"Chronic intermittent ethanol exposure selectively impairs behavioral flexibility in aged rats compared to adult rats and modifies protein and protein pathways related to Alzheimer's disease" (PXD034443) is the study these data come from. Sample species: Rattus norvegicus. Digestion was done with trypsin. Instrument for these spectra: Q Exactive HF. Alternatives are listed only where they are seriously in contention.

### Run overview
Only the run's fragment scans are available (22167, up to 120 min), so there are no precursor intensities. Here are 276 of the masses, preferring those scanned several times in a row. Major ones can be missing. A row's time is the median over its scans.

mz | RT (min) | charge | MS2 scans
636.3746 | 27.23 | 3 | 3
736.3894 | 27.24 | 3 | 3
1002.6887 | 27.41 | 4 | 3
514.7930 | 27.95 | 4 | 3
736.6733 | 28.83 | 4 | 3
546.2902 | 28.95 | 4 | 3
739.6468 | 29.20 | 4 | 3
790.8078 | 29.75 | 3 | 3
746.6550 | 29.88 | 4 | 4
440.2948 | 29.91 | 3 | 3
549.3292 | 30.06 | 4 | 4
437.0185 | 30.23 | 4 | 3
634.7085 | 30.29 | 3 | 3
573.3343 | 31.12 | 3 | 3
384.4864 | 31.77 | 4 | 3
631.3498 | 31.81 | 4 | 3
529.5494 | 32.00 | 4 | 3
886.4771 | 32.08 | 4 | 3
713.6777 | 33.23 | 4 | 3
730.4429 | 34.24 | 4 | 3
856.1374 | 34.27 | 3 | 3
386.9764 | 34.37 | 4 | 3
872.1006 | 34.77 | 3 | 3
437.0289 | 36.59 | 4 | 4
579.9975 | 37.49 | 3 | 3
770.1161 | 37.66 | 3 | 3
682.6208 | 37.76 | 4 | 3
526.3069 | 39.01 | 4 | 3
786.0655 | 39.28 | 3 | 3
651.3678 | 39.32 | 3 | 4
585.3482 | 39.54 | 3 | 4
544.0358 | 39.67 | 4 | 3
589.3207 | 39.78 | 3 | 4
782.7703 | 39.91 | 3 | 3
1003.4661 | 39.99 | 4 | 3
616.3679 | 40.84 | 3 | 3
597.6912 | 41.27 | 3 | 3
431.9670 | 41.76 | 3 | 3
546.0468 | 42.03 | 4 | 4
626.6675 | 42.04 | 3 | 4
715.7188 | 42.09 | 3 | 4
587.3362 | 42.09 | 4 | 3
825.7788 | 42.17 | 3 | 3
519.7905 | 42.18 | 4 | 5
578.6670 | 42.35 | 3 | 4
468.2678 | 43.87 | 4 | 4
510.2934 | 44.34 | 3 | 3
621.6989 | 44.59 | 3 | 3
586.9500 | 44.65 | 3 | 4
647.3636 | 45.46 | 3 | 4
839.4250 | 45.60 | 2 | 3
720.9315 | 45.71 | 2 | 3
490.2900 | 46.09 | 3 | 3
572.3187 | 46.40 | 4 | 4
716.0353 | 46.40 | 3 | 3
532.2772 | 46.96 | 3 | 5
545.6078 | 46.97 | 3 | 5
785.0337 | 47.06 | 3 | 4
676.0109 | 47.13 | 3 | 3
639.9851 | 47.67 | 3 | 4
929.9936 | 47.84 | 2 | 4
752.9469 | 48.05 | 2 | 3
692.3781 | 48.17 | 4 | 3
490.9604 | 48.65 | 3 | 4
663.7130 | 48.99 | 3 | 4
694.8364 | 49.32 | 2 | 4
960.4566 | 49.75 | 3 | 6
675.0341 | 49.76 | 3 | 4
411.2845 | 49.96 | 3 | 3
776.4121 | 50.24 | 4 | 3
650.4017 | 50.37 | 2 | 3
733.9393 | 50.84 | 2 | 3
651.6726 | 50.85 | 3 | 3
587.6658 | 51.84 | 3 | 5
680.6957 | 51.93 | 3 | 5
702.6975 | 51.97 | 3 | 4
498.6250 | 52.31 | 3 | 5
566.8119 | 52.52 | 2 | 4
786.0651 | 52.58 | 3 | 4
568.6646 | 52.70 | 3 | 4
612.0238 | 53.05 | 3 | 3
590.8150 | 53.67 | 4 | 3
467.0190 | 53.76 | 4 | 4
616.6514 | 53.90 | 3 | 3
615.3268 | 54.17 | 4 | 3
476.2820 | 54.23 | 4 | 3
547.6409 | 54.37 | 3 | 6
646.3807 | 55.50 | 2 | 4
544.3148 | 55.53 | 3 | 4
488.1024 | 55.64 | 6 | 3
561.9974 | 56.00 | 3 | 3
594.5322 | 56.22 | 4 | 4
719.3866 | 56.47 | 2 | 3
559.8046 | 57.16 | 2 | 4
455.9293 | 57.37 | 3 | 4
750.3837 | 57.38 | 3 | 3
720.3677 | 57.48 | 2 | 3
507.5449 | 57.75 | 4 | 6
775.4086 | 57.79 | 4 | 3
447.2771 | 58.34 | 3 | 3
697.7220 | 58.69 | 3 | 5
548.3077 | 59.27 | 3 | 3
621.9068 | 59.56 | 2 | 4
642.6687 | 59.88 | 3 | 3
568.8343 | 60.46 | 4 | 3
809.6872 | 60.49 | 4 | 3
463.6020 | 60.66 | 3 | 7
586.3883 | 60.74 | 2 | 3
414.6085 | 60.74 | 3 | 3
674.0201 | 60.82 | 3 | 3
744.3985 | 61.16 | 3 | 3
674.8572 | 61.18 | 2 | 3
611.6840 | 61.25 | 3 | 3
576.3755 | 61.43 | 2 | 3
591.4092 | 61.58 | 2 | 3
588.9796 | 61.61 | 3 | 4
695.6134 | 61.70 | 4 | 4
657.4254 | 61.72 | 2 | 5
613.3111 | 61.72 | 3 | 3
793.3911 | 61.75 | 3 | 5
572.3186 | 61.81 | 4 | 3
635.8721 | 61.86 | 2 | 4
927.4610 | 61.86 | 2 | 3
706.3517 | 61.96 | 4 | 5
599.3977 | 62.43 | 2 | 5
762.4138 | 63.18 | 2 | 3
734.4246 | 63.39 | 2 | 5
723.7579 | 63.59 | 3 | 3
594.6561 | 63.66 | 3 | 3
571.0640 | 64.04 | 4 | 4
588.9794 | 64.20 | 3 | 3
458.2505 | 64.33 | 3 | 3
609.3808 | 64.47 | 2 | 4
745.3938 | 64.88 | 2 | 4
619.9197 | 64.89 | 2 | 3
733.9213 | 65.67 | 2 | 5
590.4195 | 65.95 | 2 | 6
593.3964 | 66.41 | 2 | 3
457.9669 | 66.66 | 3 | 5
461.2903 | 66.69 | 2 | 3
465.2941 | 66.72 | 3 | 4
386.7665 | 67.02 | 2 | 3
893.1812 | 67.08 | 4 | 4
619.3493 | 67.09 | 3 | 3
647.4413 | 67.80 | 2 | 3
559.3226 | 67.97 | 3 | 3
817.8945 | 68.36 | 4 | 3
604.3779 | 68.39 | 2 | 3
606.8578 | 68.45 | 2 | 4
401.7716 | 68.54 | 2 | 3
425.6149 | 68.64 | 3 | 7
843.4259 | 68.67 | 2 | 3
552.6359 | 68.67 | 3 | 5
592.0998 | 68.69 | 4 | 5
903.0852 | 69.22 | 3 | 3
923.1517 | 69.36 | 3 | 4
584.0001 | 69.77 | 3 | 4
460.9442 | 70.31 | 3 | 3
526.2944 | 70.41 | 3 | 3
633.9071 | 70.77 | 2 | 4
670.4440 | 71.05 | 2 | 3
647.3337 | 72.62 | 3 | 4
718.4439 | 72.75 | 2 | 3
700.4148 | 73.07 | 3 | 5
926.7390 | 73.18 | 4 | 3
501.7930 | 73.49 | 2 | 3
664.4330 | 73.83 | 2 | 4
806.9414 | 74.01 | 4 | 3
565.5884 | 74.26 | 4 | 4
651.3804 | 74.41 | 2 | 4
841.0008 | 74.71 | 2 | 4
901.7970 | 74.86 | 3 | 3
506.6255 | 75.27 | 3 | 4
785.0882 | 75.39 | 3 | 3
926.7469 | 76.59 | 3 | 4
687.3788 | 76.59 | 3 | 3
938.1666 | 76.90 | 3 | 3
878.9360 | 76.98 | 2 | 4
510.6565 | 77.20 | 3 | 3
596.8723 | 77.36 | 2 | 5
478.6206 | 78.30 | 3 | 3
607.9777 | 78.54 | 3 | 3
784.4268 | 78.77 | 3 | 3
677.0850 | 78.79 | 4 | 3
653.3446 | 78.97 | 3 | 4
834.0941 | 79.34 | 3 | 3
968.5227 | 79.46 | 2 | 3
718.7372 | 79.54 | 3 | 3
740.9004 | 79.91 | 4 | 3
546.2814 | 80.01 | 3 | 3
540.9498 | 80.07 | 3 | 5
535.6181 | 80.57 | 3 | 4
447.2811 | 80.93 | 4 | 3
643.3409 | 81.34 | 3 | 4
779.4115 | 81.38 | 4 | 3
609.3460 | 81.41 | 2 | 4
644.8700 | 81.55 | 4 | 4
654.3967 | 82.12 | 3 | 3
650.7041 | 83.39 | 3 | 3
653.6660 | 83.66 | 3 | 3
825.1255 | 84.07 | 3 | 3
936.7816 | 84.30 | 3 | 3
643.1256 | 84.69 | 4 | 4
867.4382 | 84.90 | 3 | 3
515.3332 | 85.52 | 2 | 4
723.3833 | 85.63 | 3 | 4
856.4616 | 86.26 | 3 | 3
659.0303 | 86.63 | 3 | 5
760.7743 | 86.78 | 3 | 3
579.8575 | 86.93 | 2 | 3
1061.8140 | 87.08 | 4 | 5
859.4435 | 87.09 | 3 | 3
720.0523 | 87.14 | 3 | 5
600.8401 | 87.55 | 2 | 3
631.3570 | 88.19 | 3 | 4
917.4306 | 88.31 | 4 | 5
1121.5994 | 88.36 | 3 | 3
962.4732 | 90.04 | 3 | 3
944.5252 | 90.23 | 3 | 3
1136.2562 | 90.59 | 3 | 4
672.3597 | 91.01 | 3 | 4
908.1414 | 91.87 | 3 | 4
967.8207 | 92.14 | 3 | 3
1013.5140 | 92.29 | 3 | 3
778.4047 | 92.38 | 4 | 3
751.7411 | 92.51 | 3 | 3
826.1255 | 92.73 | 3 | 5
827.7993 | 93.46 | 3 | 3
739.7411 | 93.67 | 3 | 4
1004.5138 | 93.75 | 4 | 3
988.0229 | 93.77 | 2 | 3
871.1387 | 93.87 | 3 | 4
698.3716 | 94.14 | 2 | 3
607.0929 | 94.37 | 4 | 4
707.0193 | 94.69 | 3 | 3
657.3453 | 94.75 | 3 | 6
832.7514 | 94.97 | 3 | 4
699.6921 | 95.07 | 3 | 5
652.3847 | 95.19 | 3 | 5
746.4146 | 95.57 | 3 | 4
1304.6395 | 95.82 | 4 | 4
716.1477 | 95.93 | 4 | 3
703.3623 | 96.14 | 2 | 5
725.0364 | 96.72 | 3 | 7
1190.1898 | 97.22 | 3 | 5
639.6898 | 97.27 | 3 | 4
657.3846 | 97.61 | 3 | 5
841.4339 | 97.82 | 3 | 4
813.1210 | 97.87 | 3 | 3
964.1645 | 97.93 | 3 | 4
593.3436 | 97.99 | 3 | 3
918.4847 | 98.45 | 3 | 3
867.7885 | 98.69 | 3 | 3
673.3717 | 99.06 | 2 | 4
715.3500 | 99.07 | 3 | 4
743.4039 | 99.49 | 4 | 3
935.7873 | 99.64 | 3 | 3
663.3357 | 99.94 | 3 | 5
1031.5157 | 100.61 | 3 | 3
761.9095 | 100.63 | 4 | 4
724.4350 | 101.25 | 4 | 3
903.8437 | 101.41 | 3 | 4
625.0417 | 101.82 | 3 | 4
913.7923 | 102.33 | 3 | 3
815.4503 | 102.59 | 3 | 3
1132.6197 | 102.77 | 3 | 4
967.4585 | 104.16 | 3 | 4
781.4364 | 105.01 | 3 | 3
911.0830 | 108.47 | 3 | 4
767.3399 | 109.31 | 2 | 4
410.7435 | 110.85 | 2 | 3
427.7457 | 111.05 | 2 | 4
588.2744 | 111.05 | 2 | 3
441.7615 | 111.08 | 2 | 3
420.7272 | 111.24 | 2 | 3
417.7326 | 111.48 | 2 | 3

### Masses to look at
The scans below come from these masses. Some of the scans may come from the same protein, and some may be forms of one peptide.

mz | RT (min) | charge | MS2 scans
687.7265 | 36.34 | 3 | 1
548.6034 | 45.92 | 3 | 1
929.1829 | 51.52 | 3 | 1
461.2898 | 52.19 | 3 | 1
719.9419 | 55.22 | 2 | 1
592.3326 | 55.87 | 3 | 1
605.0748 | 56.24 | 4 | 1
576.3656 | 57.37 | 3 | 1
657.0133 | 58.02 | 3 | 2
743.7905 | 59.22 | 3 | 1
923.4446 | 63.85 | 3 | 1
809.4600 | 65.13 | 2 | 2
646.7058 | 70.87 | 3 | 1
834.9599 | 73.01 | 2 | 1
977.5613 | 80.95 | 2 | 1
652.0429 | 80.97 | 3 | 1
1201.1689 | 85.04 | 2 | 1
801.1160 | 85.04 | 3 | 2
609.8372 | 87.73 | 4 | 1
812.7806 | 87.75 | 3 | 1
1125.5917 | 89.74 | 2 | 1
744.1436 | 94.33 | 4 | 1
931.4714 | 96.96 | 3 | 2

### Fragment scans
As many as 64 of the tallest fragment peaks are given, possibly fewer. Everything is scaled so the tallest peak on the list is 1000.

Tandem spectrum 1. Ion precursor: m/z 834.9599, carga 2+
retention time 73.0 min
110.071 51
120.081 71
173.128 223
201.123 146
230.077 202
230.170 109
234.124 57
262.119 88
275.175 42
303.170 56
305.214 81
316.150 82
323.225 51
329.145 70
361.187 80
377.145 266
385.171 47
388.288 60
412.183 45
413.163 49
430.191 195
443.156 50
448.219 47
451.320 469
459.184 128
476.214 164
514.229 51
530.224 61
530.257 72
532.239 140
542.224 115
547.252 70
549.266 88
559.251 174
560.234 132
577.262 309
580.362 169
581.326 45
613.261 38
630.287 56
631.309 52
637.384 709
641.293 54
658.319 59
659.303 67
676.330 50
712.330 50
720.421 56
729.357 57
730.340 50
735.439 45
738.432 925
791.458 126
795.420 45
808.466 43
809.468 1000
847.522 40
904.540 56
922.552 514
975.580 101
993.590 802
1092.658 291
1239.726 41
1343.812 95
Call: TVDNFVALATGEK[+304.2071]
Estimated confidence: 99%
Next best: -
Protein: Peptidyl-prolyl cis-trans isomerase B (Ppib, P24368)
Peak labels: 120.08: immonium F, 173.13: a2, 201.12: b2, 230.08: int(DN), 234.12: int(NF-CO), 262.12: int(NF), 305.21: tag ion, 316.15: b3, 329.15: int(VDN), 361.19: int(NFV), 377.15: int(DNF), 412.18: b4-H2O, 413.16: b4-NH3, 430.19: b4, 451.32: y1, 476.21: int(VDNF), 549.27: a5, 559.25: b5-H2O, 560.23: b5-NH3, 577.26: b5, 580.36: y2, 637.38: y3, 658.32: b6-H2O, 659.30: b6-NH3, 676.33: b6, 720.42: y4-H2O, 729.36: b7-H2O, 730.34: b7-NH3, 738.43: y4, 791.46: y5-H2O, 809.47: y5, 904.54: y6-H2O, 922.55: y6, 975.58: y7-H2O, 993.59: y7, 1092.66: y8, 1239.73: y9

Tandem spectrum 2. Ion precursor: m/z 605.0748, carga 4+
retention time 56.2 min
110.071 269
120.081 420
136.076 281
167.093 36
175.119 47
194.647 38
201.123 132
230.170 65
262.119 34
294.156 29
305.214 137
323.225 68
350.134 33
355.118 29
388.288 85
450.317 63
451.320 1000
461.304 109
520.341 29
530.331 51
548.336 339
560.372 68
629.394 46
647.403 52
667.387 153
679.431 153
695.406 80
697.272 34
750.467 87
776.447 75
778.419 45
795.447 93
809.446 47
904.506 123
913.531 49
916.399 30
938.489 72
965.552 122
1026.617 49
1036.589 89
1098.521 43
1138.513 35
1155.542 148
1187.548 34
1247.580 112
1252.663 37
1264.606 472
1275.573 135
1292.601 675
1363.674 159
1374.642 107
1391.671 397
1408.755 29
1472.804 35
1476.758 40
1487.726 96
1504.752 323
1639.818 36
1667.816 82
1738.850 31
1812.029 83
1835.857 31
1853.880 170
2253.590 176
Call: DK[+304.2071]FNEC[+57.0215]GHVLYADIK[+304.2071]
Estimated confidence: 99%
Next best: -
Protein: Heterogeneous nuclear ribonucleoprotein M (Hnrnpm, Q62826)
Peak labels: 110.07: immonium H, 120.08: immonium F, 136.08: immonium Y, 262.12: int(FN), 294.16: int(GHV), 305.21: tag ion, 350.13: int(YAD), 355.12: int(C[+57.0215]GH), 451.32: y1, 520.34: a2, 530.33: b2-H2O, 548.34: b2, 679.43: y3, 695.41: b3, 750.47: y4, 809.45: b4, 913.53: y5, 938.49: b5, 1026.62: y6, 1098.52: b6, 1138.51: b7-NH3, 1155.54: b7, 1264.61: a8, 1275.57: b8-NH3, 1292.60: b8, 1363.67: a9, 1374.64: b9-NH3, 1391.67: b9, 1476.76: a10, 1487.73: b10-NH3, 1504.75: b10, 1639.82: a11, 1667.82: b11, 1738.85: b12, 1835.86: b13-H2O, 1853.88: b13

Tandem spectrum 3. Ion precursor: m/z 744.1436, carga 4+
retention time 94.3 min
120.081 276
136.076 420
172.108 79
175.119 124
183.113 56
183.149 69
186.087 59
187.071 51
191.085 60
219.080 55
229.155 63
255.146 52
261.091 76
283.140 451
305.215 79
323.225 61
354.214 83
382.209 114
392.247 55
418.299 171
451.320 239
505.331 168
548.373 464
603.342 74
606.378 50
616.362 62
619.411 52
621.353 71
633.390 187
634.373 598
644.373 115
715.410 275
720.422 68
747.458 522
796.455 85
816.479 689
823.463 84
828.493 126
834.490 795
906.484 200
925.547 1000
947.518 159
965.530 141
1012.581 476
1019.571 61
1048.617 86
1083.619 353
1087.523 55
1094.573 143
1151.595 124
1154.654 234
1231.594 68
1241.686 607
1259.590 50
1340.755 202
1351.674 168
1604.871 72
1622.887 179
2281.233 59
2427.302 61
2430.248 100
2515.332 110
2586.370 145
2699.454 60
Call: [+304.2071]-ISEISMEGAEPGQVSAASPLANLIER
Estimated confidence: 99%
Next best: -
Protein: Laminin subunit alpha 2 (Lama2, A0A8I5ZPP7)
Peak labels: 175.12: y1, 186.09: int(GQ), 187.07: int(EG), 191.09: int(SM-CO), 219.08: int(SM), 261.09: int(ME), 283.14: int(PGQ), 305.22: tag ion, 382.21: int(PGQV), 418.30: b1, 505.33: b2, 606.38: a3, 616.36: b3-H2O, 634.37: b3, 644.37: y5, 715.41: y6, 747.46: b4, 816.48: b5-H2O, 828.49: y7, 834.49: b5, 925.55: y8, 947.52: b6-H2O, 965.53: b6, 1012.58: y9, 1083.62: y10, 1094.57: b7, 1151.60: b8, 1154.65: y11, 1241.69: y12, 1340.76: y13, 1351.67: b10, 1604.87: y16-H2O, 1622.89: y16

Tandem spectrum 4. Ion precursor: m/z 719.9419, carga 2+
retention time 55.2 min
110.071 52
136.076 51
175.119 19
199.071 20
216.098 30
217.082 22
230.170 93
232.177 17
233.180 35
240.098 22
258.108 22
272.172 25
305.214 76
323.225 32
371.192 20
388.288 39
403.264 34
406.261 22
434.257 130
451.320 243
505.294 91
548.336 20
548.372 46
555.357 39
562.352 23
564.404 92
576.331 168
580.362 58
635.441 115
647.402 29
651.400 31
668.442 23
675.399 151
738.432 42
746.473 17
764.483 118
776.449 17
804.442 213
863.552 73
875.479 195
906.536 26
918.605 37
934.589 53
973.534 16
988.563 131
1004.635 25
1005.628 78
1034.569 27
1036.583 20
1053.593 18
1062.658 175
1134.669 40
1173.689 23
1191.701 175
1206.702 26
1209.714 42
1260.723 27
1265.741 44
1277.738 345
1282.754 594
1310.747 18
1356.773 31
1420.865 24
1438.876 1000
Call: [+304.2071]-EAAVEALK[+304.2071]
Estimated confidence: 99%
Next best: -
Protein: NAD(P)H dehydrogenase [quinone] 1 (Nqo1, P05982)
Peak labels: 305.21: tag ion, 371.19: int(AAVE), 406.26: a1, 434.26: b1, 451.32: y1, 505.29: b2, 548.34: a3, 564.40: y2, 576.33: b3, 635.44: y3, 647.40: a4, 675.40: b4, 746.47: y4-H2O, 764.48: y4, 776.45: a5, 804.44: b5, 863.55: y5, 875.48: b6, 934.59: y6, 988.56: b7, 1005.63: y7, 1438.88: p

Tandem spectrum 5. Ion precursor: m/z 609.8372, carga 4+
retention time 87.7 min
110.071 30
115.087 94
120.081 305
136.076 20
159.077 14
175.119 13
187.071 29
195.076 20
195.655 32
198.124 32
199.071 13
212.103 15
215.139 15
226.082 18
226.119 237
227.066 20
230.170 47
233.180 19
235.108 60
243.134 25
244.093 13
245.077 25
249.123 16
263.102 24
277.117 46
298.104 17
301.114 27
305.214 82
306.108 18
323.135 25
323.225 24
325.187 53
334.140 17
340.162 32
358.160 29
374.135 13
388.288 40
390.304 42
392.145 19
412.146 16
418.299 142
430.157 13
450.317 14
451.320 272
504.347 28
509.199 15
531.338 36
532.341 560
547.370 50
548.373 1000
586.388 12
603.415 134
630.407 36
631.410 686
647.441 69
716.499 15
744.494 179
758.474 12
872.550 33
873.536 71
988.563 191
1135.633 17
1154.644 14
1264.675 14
Call: [+304.2071]-INVLEDFEGENPQVPK[+304.2071]
Estimated confidence: 99%
Next best: -
Protein: Ephrin A3 (Efna3, A0ABK0LV88)
Peak labels: 120.08: immonium F, 159.08: int(EG-CO), 187.07: int(EG), 198.12: int(PQ-CO), 212.10: int(NP), 215.14: int(LE-CO), 226.08: int(EN-H2O), 226.12: int(PQ), 227.07: int(ED-H2O), 235.11: int(DF-CO), 243.13: int(LE), 244.09: int(EN), 245.08: int(ED), 249.12: int(FE-CO), 263.10: int(DF), 277.12: int(FE), 301.11: int(GEN), 305.21: tag ion, 325.19: int(PQV), 334.14: int(FEG), 340.16: int(NPQ), 358.16: int(LED), 374.14: int(EDF-H2O), 390.30: a1, 392.15: int(EDF), 418.30: b1, 430.16: int(EGEN), 451.32: y1, 504.35: a2, 532.34: b2, 548.37: y2, 603.42: a3, 631.41: b3, 647.44: y3, 716.50: a4, 744.49: b4, 758.47: y4-NH3, 872.55: y5, 873.54: b5, 988.56: b6, 1135.63: b7, 1154.64: y8-H2O, 1264.68: b8

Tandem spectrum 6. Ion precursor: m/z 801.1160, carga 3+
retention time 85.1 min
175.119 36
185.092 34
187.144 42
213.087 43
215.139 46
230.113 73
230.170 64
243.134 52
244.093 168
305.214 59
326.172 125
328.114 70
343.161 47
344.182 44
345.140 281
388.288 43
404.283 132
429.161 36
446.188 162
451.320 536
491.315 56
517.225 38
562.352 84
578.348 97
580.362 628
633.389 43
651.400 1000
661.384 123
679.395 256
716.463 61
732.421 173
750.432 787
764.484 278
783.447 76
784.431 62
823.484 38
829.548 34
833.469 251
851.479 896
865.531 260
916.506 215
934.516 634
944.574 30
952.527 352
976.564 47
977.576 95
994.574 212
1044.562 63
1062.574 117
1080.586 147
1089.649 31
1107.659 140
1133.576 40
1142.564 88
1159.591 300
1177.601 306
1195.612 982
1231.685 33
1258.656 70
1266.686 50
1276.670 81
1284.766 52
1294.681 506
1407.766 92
Call: [+304.2071]-VSSTATTQDVIETLAEK[+304.2071]
Estimated confidence: 99%
Next best: -
Protein: Afadin (Afdn, O35889)
Peak labels: 187.14: int(TL-CO), 215.14: int(TL), 230.11: int(TQ), 243.13: int(IE), 244.09: int(QD), 305.21: tag ion, 326.17: int(IET-H2O), 343.16: int(QDV), 344.18: int(IET), 345.14: int(TQD), 404.28: b1, 446.19: int(TTQD), 451.32: y1, 491.32: b2, 562.35: y2-H2O, 578.35: b3, 580.36: y2, 633.39: y3-H2O, 651.40: y3, 661.38: y9++, 679.40: b4, 732.42: b5-H2O, 750.43: b5, 764.48: y4, 823.48: a6, 833.47: b6-H2O, 851.48: b6, 865.53: y5, 934.52: b7-H2O, 952.53: b7, 976.56: y6-H2O, 994.57: y6, 1062.57: b8-H2O, 1080.59: b8, 1089.65: y7-H2O, 1107.66: y7, 1177.60: b9-H2O, 1195.61: b9, 1266.69: a10, 1276.67: b10-H2O, 1294.68: b10, 1407.77: b11

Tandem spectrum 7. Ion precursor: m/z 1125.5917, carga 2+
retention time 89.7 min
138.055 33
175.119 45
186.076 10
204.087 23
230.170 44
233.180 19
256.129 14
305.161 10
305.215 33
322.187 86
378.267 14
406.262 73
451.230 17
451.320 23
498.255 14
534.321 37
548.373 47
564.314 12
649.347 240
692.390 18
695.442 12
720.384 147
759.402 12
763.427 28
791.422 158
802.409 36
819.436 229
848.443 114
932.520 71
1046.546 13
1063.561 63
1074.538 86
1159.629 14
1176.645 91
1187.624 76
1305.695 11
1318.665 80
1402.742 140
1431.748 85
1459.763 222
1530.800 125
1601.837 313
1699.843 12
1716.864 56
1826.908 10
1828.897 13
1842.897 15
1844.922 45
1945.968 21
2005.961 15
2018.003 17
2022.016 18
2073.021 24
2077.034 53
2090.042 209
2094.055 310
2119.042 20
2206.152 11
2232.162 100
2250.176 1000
Call: [+304.2071]-TQDAAGPELMLPASIEFR
Estimated confidence: 99%
Next best: -
Protein: Afadin (Afdn, O35889)
Peak labels: 175.12: y1, 256.13: int(PAS), 305.16: y2-NH3, 305.22: tag ion, 322.19: y2, 378.27: a1, 406.26: b1, 451.23: y3, 498.26: int(PASIE), 534.32: b2, 564.31: y4, 649.35: b3, 692.39: a4, 720.38: b4, 763.43: a5, 791.42: b5, 802.41: y7-NH3, 819.44: y7, 848.44: b6, 932.52: y8, 1046.55: a8, 1063.56: y9, 1074.54: b8, 1159.63: y10-NH3, 1176.65: y10, 1187.62: b9, 1305.70: y11, 1318.67: b10, 1402.74: y12, 1431.75: b11, 1459.76: y13, 1530.80: y14, 1601.84: y15, 1699.84: y16-NH3, 1716.86: y16, 1826.91: y17-H2O, 1844.92: y17, 2250.18: p

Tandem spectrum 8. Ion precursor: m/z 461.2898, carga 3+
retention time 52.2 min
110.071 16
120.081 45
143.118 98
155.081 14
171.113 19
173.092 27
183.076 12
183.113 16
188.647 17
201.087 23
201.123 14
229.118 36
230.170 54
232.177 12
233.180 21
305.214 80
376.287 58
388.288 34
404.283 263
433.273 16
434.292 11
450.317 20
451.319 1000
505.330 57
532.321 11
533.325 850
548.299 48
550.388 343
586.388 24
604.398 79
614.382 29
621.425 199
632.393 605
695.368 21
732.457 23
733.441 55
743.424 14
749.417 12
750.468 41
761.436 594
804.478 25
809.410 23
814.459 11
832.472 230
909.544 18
Call: [+304.2071]-VEVEAVK[+304.2071]
Estimated confidence: 99%
Next best: -
Protein: SRC kinase signaling inhibitor 1 (Srcin1, Q9QXY2)
Peak labels: 143.12: int(AV-CO), 171.11: int(AV), 173.09: int(EA-CO), 183.08: int(EA-H2O), 201.09: int(EA), 201.12: int(EV-CO), 229.12: int(EV), 305.21: tag ion, 376.29: a1, 404.28: b1, 434.29: y1-NH3, 451.32: y1, 505.33: a2, 533.33: b2, 550.39: y2, 604.40: a3, 614.38: b3-H2O, 621.43: y3, 632.39: b3, 732.46: y4-H2O, 733.44: y4-NH3, 743.42: b4-H2O, 750.47: y4, 761.44: b4, 804.48: a5, 814.46: b5-H2O, 832.47: b5

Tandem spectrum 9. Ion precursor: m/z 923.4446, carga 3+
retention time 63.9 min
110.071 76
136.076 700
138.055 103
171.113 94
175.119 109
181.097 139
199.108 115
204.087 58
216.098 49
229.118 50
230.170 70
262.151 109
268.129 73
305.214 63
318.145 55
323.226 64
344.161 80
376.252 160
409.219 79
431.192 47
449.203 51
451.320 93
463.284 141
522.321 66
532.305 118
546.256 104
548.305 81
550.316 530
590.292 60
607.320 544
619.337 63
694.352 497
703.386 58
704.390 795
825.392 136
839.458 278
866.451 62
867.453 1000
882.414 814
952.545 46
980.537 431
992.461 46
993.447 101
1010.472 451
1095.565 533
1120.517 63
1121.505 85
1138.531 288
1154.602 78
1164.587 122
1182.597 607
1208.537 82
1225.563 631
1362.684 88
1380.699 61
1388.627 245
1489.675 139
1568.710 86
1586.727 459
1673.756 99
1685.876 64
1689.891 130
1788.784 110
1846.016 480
Call: [+304.2071]-ASSPGYIDSPTYSQQGMSPTFSR
Estimated confidence: 99%
Next best: -
Protein: Actin binding LIM protein family, member 3 (Ablim3, A0ABK0M3S5)
Peak labels: 136.08: immonium Y, 171.11: int(PT-CO), 175.12: y1, 181.10: int(PT-H2O), 199.11: int(PT), 216.10: int(SQ), 229.12: int(ID), 262.15: y2, 305.21: tag ion, 318.15: int(PGY), 376.25: b1, 409.22: y3, 449.20: int(GYID), 463.28: b2, 522.32: a3, 532.31: b3-H2O, 546.26: int(PGYID), 550.32: b3, 590.29: y5-NH3, 607.32: y5, 694.35: y6, 704.39: b5, 825.39: y7, 839.46: a6, 867.45: b6, 882.41: y8, 952.55: a7, 980.54: b7, 992.46: y9-H2O, 993.45: y9-NH3, 1010.47: y9, 1095.57: b8, 1120.52: y10-H2O, 1121.51: y10-NH3, 1138.53: y10, 1154.60: a9, 1164.59: b9-H2O, 1182.60: b9, 1208.54: y11-NH3, 1225.56: y11, 1362.68: b11-H2O, 1380.70: b11, 1388.63: y12, 1489.68: y13, 1568.71: y14-H2O, 1586.73: y14, 1673.76: y15, 1788.78: y16

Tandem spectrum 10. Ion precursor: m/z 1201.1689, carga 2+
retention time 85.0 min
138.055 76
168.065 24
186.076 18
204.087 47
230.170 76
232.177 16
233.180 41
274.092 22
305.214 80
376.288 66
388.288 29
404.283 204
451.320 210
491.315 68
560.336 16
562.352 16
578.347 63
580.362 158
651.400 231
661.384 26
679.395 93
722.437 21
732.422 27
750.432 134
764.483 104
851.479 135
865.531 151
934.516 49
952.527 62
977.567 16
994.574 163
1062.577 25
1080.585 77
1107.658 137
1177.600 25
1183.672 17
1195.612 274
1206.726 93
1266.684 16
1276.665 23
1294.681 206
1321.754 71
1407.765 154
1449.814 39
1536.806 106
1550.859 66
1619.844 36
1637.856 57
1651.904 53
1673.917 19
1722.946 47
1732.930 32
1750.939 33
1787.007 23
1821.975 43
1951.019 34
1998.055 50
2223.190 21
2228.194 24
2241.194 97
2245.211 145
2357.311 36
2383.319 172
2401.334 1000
The same neutral mass as scan 6, in a different charge state and at about the same time. Shared peaks include scan 6's y1, y2, y3, y4, y5, y6, y7 and y9++.
Call: [+304.2071]-VSSTATTQDVIETLAEK[+304.2071]
Estimated confidence: 99%
Next best: -
Protein: Afadin (Afdn, O35889)
Peak labels: 305.21: tag ion, 376.29: a1, 404.28: b1, 451.32: y1, 491.32: b2, 560.34: b3-H2O, 562.35: y2-H2O, 578.35: b3, 580.36: y2, 651.40: y3, 661.38: y9++, 679.40: b4, 722.44: a5, 732.42: b5-H2O, 750.43: b5, 764.48: y4, 851.48: b6, 865.53: y5, 934.52: b7-H2O, 952.53: b7, 994.57: y6, 1062.58: b8-H2O, 1080.59: b8, 1107.66: y7, 1177.60: b9-H2O, 1195.61: b9, 1206.73: y8, 1266.68: a10, 1276.67: b10-H2O, 1294.68: b10, 1321.75: y9, 1407.77: b11, 1449.81: y10, 1536.81: b12, 1550.86: y11, 1619.84: b13-H2O, 1637.86: b13, 1651.90: y12, 1722.95: y13, 1732.93: b14-H2O, 1750.94: b14, 1821.98: b15, 1951.02: b16, 1998.06: y16, 2401.33: p

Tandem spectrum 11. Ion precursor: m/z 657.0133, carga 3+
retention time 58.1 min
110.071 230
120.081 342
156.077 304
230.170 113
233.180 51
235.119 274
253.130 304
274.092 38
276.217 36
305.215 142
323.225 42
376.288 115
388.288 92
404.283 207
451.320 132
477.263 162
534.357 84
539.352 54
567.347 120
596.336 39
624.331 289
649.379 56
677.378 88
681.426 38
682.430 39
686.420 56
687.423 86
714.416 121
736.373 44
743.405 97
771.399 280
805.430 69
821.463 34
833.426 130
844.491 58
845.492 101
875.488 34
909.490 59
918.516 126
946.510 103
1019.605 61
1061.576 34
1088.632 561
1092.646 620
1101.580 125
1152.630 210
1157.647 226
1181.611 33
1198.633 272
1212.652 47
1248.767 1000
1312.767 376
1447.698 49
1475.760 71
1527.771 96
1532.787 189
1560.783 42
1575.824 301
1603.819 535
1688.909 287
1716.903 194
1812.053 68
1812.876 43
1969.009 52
Call: [+304.2071]-GDFFPPERPQQLPH
Estimated confidence: 99%
Next best: -
Protein: Heterogeneous nuclear ribonucleoprotein M (Hnrnpm, Q62826)
Peak labels: 110.07: immonium H, 120.08: immonium F, 156.08: y1, 235.12: y2-H2O, 253.13: y2, 305.22: tag ion, 477.26: b2, 596.34: a3, 624.33: b3, 736.37: int(PERPQQ), 743.41: a4, 771.40: b4, 875.49: y7, 1101.58: y9, 1181.61: y10-NH3, 1198.63: y10, 1475.76: b10, 1575.82: a11, 1603.82: b11, 1688.91: a12, 1716.90: b12

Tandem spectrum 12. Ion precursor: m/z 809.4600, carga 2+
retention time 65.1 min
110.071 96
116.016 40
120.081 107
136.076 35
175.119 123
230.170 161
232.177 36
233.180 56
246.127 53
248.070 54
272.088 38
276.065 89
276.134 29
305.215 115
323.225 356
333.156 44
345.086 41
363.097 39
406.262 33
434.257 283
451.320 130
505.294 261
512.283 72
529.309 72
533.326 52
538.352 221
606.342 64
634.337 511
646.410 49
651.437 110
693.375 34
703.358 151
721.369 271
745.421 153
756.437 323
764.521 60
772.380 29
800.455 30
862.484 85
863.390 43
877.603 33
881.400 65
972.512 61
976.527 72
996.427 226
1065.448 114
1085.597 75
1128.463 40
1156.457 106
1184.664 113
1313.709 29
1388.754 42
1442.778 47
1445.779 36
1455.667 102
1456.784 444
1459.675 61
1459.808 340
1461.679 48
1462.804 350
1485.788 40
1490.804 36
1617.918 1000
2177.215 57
Call: [+304.2071]-EVITDNLPGSIR
Estimated confidence: 99%
Next best: -
Protein: Vesicular inhibitory amino acid transporter (Slc32a1, O35458)
Peak labels: 175.12: y1, 305.22: tag ion, 406.26: a1, 434.26: b1, 512.28: y5-NH3, 529.31: y5, 533.33: b2, 646.41: b3, 756.44: y7, 800.46: p-H2O++, 862.48: b5, 972.51: y9, 976.53: b6, 1085.60: y10, 1184.66: y11, 1617.92: p

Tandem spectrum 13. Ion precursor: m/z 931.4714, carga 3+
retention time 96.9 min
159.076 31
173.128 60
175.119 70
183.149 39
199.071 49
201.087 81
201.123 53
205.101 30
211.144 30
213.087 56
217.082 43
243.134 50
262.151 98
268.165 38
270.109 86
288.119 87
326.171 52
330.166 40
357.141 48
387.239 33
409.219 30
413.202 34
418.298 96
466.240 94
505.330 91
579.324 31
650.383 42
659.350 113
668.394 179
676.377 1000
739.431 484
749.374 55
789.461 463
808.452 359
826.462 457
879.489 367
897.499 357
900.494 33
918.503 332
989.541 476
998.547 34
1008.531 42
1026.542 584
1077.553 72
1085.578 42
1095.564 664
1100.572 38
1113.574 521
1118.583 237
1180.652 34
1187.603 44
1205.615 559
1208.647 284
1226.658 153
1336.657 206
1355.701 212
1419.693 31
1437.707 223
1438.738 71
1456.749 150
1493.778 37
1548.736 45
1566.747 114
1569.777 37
Call: [+304.2071]-LSYASAESLETMSEAELPLGFSR
Estimated confidence: 99%
Next best: -
Protein: SRC kinase signaling inhibitor 1 (Srcin1, Q9QXY2)
Peak labels: 159.08: int(AS), 173.13: int(SL-CO), 175.12: y1, 183.15: int(LP-CO), 199.07: int(ES-H2O), 201.09: int(AE), 201.12: int(SL), 211.14: int(LP), 217.08: int(ES), 243.13: int(LE), 262.15: y2, 268.17: int(PLG), 270.11: int(SAE-H2O), 288.12: int(SAE), 330.17: int(ESL), 409.22: y3, 418.30: b1, 466.24: y4, 505.33: b2, 579.32: y5, 650.38: b3-H2O, 659.35: y6-NH3, 668.39: b3, 676.38: y6, 739.43: b4, 789.46: y7, 808.45: b5-H2O, 826.46: b5, 879.49: b6-H2O, 897.50: b6, 900.49: y8-H2O, 918.50: y8, 989.54: y9, 998.55: a7, 1008.53: b7-H2O, 1026.54: b7, 1085.58: a8, 1095.56: b8-H2O, 1100.57: y10-H2O, 1113.57: b8, 1118.58: y10, 1187.60: y11-H2O, 1205.62: y11, 1208.65: b9-H2O, 1226.66: b9, 1336.66: y12, 1355.70: b10, 1419.69: y13-H2O, 1437.71: y13, 1438.74: b11-H2O, 1456.75: b11, 1548.74: y14-H2O, 1566.75: y14, 1569.78: b12-H2O

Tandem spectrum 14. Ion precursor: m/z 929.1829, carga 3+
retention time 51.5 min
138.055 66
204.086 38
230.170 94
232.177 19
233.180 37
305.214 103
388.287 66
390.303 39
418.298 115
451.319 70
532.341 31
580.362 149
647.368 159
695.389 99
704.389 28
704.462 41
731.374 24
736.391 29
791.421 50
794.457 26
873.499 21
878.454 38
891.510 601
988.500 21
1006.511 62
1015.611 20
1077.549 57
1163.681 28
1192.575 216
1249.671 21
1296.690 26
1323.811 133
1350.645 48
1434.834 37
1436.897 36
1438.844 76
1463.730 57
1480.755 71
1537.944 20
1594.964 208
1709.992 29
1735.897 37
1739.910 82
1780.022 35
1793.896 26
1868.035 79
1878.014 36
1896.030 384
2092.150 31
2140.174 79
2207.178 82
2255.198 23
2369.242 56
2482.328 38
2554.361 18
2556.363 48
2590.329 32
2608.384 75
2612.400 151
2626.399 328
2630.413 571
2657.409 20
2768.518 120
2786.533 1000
Call: [+304.2071]-INNGSSQADGTLK[+304.2071]PVDEK[+304.2071]
Estimated confidence: 90%
Next best: -
Protein: Calcium-activated potassium channel subunit alpha-1 (Kcnma1, Q62976)
Peak labels: 305.21: tag ion, 390.30: a1, 418.30: b1, 451.32: y1, 532.34: b2, 580.36: y2, 695.39: y3, 704.46: int(GTLK[+304.2071]), 794.46: y4, 873.50: y5-H2O, 891.51: y5, 988.50: b7-NH3, 1323.81: y6, 1436.90: y7, 1537.94: y8, 1594.96: y9, 1709.99: y10, 1878.01: b13-NH3, 2140.17: y15

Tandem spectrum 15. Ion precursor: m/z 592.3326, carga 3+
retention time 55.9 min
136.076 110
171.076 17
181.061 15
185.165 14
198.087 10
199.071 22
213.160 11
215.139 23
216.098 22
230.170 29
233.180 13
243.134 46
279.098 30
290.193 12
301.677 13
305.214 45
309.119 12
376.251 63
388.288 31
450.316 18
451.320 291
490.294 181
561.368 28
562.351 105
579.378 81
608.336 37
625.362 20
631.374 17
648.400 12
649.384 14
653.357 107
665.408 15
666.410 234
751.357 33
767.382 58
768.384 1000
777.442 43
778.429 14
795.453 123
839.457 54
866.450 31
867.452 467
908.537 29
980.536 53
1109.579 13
Call: [+304.2071]-ANYDVLESQK[+304.2071]
Estimated confidence: 99%
Next best: -
Protein: 26S proteasome non-ATPase regulatory subunit 9 (Psmd9, Q9WTV5)
Peak labels: 136.08: immonium Y, 185.17: int(VL-CO), 198.09: int(SQ-H2O), 213.16: int(VL), 215.14: int(LE-CO), 216.10: int(SQ), 243.13: int(LE), 279.10: int(YD), 290.19: y2++, 305.21: tag ion, 376.25: b1, 451.32: y1, 490.29: b2, 561.37: y2-H2O, 562.35: y2-NH3, 579.38: y2, 625.36: a3, 648.40: y3-H2O, 649.38: y3-NH3, 653.36: b3, 666.41: y3, 751.36: b4-NH3, 768.38: b4, 777.44: y4-H2O, 778.43: y4-NH3, 795.45: y4, 839.46: a5, 867.45: b5, 908.54: y5, 980.54: b6, 1109.58: b7

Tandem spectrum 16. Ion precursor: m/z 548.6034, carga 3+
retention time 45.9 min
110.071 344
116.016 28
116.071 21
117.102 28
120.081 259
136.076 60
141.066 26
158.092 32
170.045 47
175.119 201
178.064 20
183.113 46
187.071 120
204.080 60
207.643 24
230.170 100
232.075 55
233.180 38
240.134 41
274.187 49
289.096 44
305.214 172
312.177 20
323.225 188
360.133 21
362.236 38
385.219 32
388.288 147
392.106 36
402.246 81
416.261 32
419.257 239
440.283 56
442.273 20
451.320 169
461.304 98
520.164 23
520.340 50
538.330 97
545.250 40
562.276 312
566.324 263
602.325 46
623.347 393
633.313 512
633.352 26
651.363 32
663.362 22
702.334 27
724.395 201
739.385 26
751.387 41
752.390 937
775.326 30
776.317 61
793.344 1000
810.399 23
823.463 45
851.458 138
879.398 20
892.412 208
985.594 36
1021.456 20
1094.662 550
Call: [+304.2071]-GGFGEVC[+57.0215]AC[+57.0215]QVR
Estimated confidence: 99%
Next best: -
Protein: G protein-coupled receptor kinase 5 (Grk5, Q62833) (or a close relative)
Peak labels: 120.08: immonium F, 158.09: y1-NH3, 175.12: y1, 187.07: int(GE), 204.08: int(C[+57.0215]A-CO), 232.08: int(C[+57.0215]A), 274.19: y2, 289.10: int(C[+57.0215]Q), 305.21: tag ion, 360.13: int(AC[+57.0215]Q), 362.24: b1, 385.22: y3-NH3, 392.11: int(C[+57.0215]AC[+57.0215]), 402.25: y3, 419.26: b2, 520.16: int(C[+57.0215]AC[+57.0215]Q), 538.33: a3, 545.25: y4-NH3, 562.28: y4, 566.32: b3, 623.35: b4, 633.31: y5, 724.40: a5, 752.39: b5, 776.32: y6-NH3, 793.34: y6, 823.46: a6, 851.46: b6, 892.41: y7, 1021.46: y8

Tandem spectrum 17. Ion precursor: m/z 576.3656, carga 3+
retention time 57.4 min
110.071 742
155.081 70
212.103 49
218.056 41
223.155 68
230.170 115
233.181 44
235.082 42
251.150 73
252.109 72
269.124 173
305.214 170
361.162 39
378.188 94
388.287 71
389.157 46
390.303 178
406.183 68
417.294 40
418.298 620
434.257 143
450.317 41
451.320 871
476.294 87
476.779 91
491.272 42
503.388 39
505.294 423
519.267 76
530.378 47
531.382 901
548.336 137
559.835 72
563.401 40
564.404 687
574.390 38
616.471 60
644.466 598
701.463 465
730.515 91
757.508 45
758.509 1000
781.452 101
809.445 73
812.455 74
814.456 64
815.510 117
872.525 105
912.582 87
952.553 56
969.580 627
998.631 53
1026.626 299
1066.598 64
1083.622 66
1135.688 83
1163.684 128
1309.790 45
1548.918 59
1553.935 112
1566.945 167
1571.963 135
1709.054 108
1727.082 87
Call: [+304.2071]-ILINPGNHLK[+304.2071]
Estimated confidence: 99%
Next best: -
Protein: Calcium-activated potassium channel subunit alpha-1 (Kcnma1, Q62976)
Peak labels: 110.07: immonium H, 155.08: int(PG), 212.10: int(NP), 223.16: int(HL-CO), 251.15: int(HL), 252.11: int(NH), 269.12: int(NPG), 305.21: tag ion, 390.30: a1, 406.18: int(PGNH), 418.30: b1, 451.32: y1, 476.78: y6-NH3++, 503.39: a2, 519.27: int(PGNHL), 531.38: b2, 564.40: y2, 616.47: a3, 644.47: b3, 701.46: y3, 730.52: a4, 758.51: b4, 815.51: y4, 872.53: y5, 912.58: b6, 952.55: y6-NH3, 969.58: y6, 998.63: a7, 1026.63: b7, 1066.60: y7-NH3, 1083.62: y7, 1135.69: a8, 1163.68: b8, 1309.79: y9, 1727.08: p

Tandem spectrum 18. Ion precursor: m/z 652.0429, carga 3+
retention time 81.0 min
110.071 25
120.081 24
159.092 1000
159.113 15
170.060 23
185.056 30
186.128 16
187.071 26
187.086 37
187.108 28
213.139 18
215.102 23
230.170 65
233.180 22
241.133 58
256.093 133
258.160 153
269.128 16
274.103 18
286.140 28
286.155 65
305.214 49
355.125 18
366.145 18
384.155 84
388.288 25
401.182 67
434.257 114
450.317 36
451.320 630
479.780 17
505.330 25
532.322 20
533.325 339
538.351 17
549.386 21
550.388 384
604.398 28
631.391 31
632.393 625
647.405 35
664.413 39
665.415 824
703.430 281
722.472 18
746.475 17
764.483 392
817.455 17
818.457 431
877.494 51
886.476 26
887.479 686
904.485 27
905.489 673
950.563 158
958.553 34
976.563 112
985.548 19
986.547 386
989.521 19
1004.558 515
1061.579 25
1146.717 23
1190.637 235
Call: [+304.2071]-EVVADSVWVDVK[+304.2071]
Estimated confidence: 99%
Next best: -
Protein: Complement C3 (C3, P01026)
Peak labels: 159.09: immonium W, 159.11: int(SV-CO), 187.07: int(AD), 187.11: int(SV), 215.10: int(VD), 256.09: int(ADS-H2O), 258.16: int(VW-CO), 274.10: int(ADS), 286.14: int(VAD), 286.16: int(VW), 305.21: tag ion, 401.18: int(WVD), 434.26: b1, 451.32: y1, 505.33: a2, 533.33: b2, 550.39: y2, 604.40: a3, 632.39: b3, 647.41: y3-H2O, 665.42: y3, 703.43: b4, 746.48: y4-H2O, 764.48: y4, 818.46: b5, 877.49: a6, 887.48: b6-H2O, 905.49: b6, 950.56: y5, 976.56: a7, 986.55: b7-H2O, 1004.56: b7, 1190.64: b8

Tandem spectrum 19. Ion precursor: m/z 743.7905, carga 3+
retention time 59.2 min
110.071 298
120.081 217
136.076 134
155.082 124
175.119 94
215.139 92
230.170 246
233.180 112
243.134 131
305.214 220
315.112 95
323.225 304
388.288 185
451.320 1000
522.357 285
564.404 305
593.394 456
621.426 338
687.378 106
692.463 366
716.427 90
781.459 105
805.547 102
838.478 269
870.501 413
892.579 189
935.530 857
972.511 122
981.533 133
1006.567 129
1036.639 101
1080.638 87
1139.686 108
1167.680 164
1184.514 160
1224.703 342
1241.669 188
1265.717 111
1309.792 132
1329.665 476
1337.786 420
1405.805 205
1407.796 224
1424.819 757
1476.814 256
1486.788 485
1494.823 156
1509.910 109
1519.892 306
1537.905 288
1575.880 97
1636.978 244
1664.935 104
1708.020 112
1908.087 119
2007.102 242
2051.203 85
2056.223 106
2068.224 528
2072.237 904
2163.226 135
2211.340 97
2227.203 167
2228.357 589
Call: [+304.2071]-K[+304.2071]QNGMGLSIVAAK[+304.2071]
Estimated confidence: 98%
Next best: -
Protein: Afadin (Afdn, O35889)
Peak labels: 305.21: tag ion, 451.32: y1, 522.36: y2, 593.39: y3, 692.46: y4, 805.55: y5, 892.58: y6, 1036.64: b4, 1139.69: a5, 1167.68: b5, 1224.70: b6, 1309.79: a7, 1337.79: b7, 1407.80: b8-NH3, 1424.82: b8, 1509.91: a9, 1519.89: b9-H2O, 1537.91: b9, 1636.98: b10, 1708.02: b11

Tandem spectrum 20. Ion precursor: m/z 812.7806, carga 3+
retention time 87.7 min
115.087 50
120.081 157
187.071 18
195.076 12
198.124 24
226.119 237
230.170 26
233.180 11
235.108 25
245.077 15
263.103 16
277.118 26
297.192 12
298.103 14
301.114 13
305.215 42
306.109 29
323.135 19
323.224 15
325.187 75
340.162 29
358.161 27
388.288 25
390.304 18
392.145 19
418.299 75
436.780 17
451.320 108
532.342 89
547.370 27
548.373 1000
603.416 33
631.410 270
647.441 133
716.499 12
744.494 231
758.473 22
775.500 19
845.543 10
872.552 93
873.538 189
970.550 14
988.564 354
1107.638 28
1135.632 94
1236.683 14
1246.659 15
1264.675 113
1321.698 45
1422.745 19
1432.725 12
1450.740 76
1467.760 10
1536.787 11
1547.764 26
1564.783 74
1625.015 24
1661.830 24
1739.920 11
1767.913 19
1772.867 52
The same neutral mass as scan 5, at another charge and at about the same time. The peaks in common include scan 5's b5, b6, b7, b8, y1, y2, y3 and y5.
Call: [+304.2071]-INVLEDFEGENPQVPK[+304.2071]
Estimated confidence: 99%
Next best: -
Protein: Ephrin A3 (Efna3, A0ABK0LV88)
Peak labels: 120.08: immonium F, 187.07: int(EG), 198.12: int(PQ-CO), 226.12: int(PQ), 235.11: int(DF-CO), 245.08: int(ED), 263.10: int(DF), 277.12: int(FE), 301.11: int(GEN), 305.22: tag ion, 325.19: int(PQV), 340.16: int(NPQ), 358.16: int(LED), 390.30: a1, 392.15: int(EDF), 418.30: b1, 436.78: y5++, 451.32: y1, 532.34: b2, 548.37: y2, 603.42: a3, 631.41: b3, 647.44: y3, 716.50: a4, 744.49: b4, 758.47: y4-NH3, 775.50: y4, 845.54: a5, 872.55: y5, 873.54: b5, 970.55: b6-H2O, 988.56: b6, 1107.64: a7, 1135.63: b7, 1236.68: a8, 1246.66: b8-H2O, 1264.68: b8, 1321.70: b9, 1422.75: a10, 1432.73: b10-H2O, 1450.74: b10, 1536.79: a11, 1547.76: b11-NH3, 1564.78: b11, 1661.83: b12, 1772.87: b13-NH3

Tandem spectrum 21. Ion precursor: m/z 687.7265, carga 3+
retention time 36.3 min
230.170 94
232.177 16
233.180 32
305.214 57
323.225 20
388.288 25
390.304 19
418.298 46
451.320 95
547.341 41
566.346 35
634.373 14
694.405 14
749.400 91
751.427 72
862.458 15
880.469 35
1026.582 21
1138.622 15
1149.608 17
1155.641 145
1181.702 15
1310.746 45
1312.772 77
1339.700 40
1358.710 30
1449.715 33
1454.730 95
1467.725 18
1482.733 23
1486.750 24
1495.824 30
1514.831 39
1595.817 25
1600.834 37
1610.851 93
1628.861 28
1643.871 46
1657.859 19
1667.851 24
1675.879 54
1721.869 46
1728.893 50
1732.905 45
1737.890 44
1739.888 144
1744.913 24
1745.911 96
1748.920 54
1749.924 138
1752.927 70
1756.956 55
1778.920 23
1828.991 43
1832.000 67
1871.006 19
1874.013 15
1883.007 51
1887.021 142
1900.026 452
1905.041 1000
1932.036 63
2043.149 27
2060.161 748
Call: [+304.2071]-LESDK[+304.2071]EGQDK[+304.2071]
Estimated confidence: 99%
Next best: -
Protein: Trans-Golgi network integral membrane protein TGN38 (Ttgn1, P19814)
Peak labels: 305.21: tag ion, 390.30: a1, 418.30: b1, 451.32: y1, 547.34: b2, 566.35: y2, 634.37: b3, 694.41: y3, 749.40: b4, 751.43: y4, 862.46: y5-H2O, 880.47: y5, 1181.70: b5, 1310.75: b6, 1312.77: y6, 1495.82: b8, 1514.83: y8, 1610.85: b9, 1643.87: y9

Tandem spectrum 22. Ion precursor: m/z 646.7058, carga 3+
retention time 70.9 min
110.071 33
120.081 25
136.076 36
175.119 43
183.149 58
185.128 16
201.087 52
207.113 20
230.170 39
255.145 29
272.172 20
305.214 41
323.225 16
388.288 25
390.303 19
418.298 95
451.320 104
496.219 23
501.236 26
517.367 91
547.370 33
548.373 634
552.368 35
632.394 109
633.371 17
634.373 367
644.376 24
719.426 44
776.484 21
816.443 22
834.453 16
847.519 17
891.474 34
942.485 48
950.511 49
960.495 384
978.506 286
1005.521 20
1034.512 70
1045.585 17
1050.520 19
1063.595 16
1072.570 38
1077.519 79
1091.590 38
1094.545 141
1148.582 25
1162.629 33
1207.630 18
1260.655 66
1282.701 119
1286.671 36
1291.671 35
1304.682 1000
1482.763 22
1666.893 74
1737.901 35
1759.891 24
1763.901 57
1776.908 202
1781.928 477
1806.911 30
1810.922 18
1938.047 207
Call: [+304.2071]-LVDSDGSLAEVPK[+304.2071]
Estimated confidence: 99%
Next best: -
Protein: Metalloreductase STEAP3 (Steap3, Q5RKL5)
Peak labels: 305.21: tag ion, 390.30: a1, 418.30: b1, 451.32: y1, 517.37: b2, 548.37: y2, 632.39: b3, 719.43: b4, 776.48: y4, 816.44: b5-H2O, 834.45: b5, 847.52: y5, 891.47: b6, 950.51: a7, 960.50: b7-H2O, 978.51: b7, 1063.60: a8, 1091.59: b8, 1162.63: b9, 1291.67: b10

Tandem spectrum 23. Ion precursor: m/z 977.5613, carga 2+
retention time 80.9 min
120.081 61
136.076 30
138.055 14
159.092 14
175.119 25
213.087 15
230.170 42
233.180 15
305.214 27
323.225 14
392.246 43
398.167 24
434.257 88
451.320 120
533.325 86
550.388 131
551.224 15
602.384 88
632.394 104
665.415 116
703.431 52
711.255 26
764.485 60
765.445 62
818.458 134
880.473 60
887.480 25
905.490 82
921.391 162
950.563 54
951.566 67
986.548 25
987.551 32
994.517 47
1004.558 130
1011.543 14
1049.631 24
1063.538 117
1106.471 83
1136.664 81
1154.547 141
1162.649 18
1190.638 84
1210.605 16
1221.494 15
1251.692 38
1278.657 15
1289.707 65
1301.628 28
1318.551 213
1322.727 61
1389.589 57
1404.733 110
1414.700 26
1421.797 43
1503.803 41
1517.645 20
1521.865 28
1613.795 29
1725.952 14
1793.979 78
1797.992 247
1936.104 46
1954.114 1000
Same neutral mass as scan 18, in a different charge state and at about the same time. The peaks in common include scan 18's b6, b7, b8, y1, y2, y3, y4 and y5.
Call: [+304.2071]-EVVADSVWVDVK[+304.2071]
Estimated confidence: 99%
Next best: -
Protein: Complement C3 (C3, P01026)
Peak labels: 159.09: immonium W, 305.21: tag ion, 434.26: b1, 451.32: y1, 533.33: b2, 550.39: y2, 632.39: b3, 665.42: y3, 703.43: b4, 764.49: y4, 818.46: b5, 887.48: b6-H2O, 905.49: b6, 950.56: y5, 986.55: b7-H2O, 1004.56: b7, 1049.63: y6, 1136.66: y7, 1162.65: a8, 1190.64: b8, 1251.69: y8, 1289.71: b9, 1322.73: y9, 1404.73: b10, 1421.80: y10, 1503.80: b11, 1954.11: p
Another precursor seems to contribute: [+304.2071]-SPLYDNC[+57.0215]FLQAPDGQPLC[+57.0215]TC[+57.0215]DR, 3+, precursor 977.79. Ions: 175.12: y1, 551.22: y4, 602.38: b3, 711.26: y5, 765.45: b4, 880.47: b5, 921.39: y7, 994.52: b6, 1106.47: y9, 1154.55: b7, 1221.49: y10, 1318.55: y11, 1389.59: y12, 1414.70: b9, 1517.65: y13, 1613.80: b11

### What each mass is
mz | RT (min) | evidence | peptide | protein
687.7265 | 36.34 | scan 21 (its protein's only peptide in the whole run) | [+304.2071]-LESDK[+304.2071]EGQDK[+304.2071] | Ttgn1 (rests on one peptide)
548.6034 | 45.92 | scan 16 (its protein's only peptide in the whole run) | [+304.2071]-GGFGEVC[+57.0215]AC[+57.0215]QVR | Grk5 (or a close relative) (rests on one peptide)
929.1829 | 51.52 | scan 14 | [+304.2071]-INNGSSQADGTLK[+304.2071]PVDEK[+304.2071] | Kcnma1
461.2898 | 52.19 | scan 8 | [+304.2071]-VEVEAVK[+304.2071] | Srcin1
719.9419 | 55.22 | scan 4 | [+304.2071]-EAAVEALK[+304.2071] | Nqo1
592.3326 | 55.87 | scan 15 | [+304.2071]-ANYDVLESQK[+304.2071] | Psmd9
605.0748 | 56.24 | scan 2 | DK[+304.2071]FNEC[+57.0215]GHVLYADIK[+304.2071] | Hnrnpm
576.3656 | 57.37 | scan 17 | [+304.2071]-ILINPGNHLK[+304.2071] | Kcnma1
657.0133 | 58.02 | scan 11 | [+304.2071]-GDFFPPERPQQLPH | Hnrnpm
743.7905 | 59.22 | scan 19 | [+304.2071]-K[+304.2071]QNGMGLSIVAAK[+304.2071] | Afdn
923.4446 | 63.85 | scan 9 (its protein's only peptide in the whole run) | [+304.2071]-ASSPGYIDSPTYSQQGMSPTFSR | Ablim3 (rests on one peptide)
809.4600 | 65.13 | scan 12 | [+304.2071]-EVITDNLPGSIR | Slc32a1
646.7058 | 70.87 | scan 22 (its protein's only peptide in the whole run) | [+304.2071]-LVDSDGSLAEVPK[+304.2071] | Steap3 (rests on one peptide)
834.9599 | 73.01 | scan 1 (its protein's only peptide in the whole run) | TVDNFVALATGEK[+304.2071] | Ppib (rests on one peptide)
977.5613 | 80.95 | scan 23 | [+304.2071]-EVVADSVWVDVK[+304.2071] | C3
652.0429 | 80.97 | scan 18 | [+304.2071]-EVVADSVWVDVK[+304.2071] | C3
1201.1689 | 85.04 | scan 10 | [+304.2071]-VSSTATTQDVIETLAEK[+304.2071] | Afdn
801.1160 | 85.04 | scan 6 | [+304.2071]-VSSTATTQDVIETLAEK[+304.2071] | Afdn
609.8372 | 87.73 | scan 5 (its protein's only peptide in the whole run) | [+304.2071]-INVLEDFEGENPQVPK[+304.2071] | Efna3 (rests on one peptide)
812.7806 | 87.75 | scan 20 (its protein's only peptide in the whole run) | [+304.2071]-INVLEDFEGENPQVPK[+304.2071] | Efna3 (rests on one peptide)
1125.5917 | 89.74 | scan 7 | [+304.2071]-TQDAAGPELMLPASIEFR | Afdn
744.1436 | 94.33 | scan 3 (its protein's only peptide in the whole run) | [+304.2071]-ISEISMEGAEPGQVSAASPLANLIER | Lama2 (rests on one peptide)
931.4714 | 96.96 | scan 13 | [+304.2071]-LSYASAESLETMSEAELPLGFSR | Srcin1

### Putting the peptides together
- Scans 2 and 11: 2 peptides of Heterogeneous nuclear ribonucleoprotein M (Hnrnpm, Q62826). These scans cover residues 246-259 and 631-645 of its 690 residues.
- Scans 6, 7, 10 and 19: 3 peptides of Afadin (Afdn, O35889). These scans cover residues 62-78, 591-608 and 1021-1033 of its 1829 residues.
- Scans 8 and 13: 2 peptides of SRC kinase signaling inhibitor 1 (Srcin1, Q9QXY2). These scans cover residues 171-193 and 827-833 of its 1197 residues.
- Scans 14 and 17: 2 peptides of Calcium-activated potassium channel subunit alpha-1 (Kcnma1, Q62976). These scans cover residues 132-149 and 649-658 of its 1209 residues.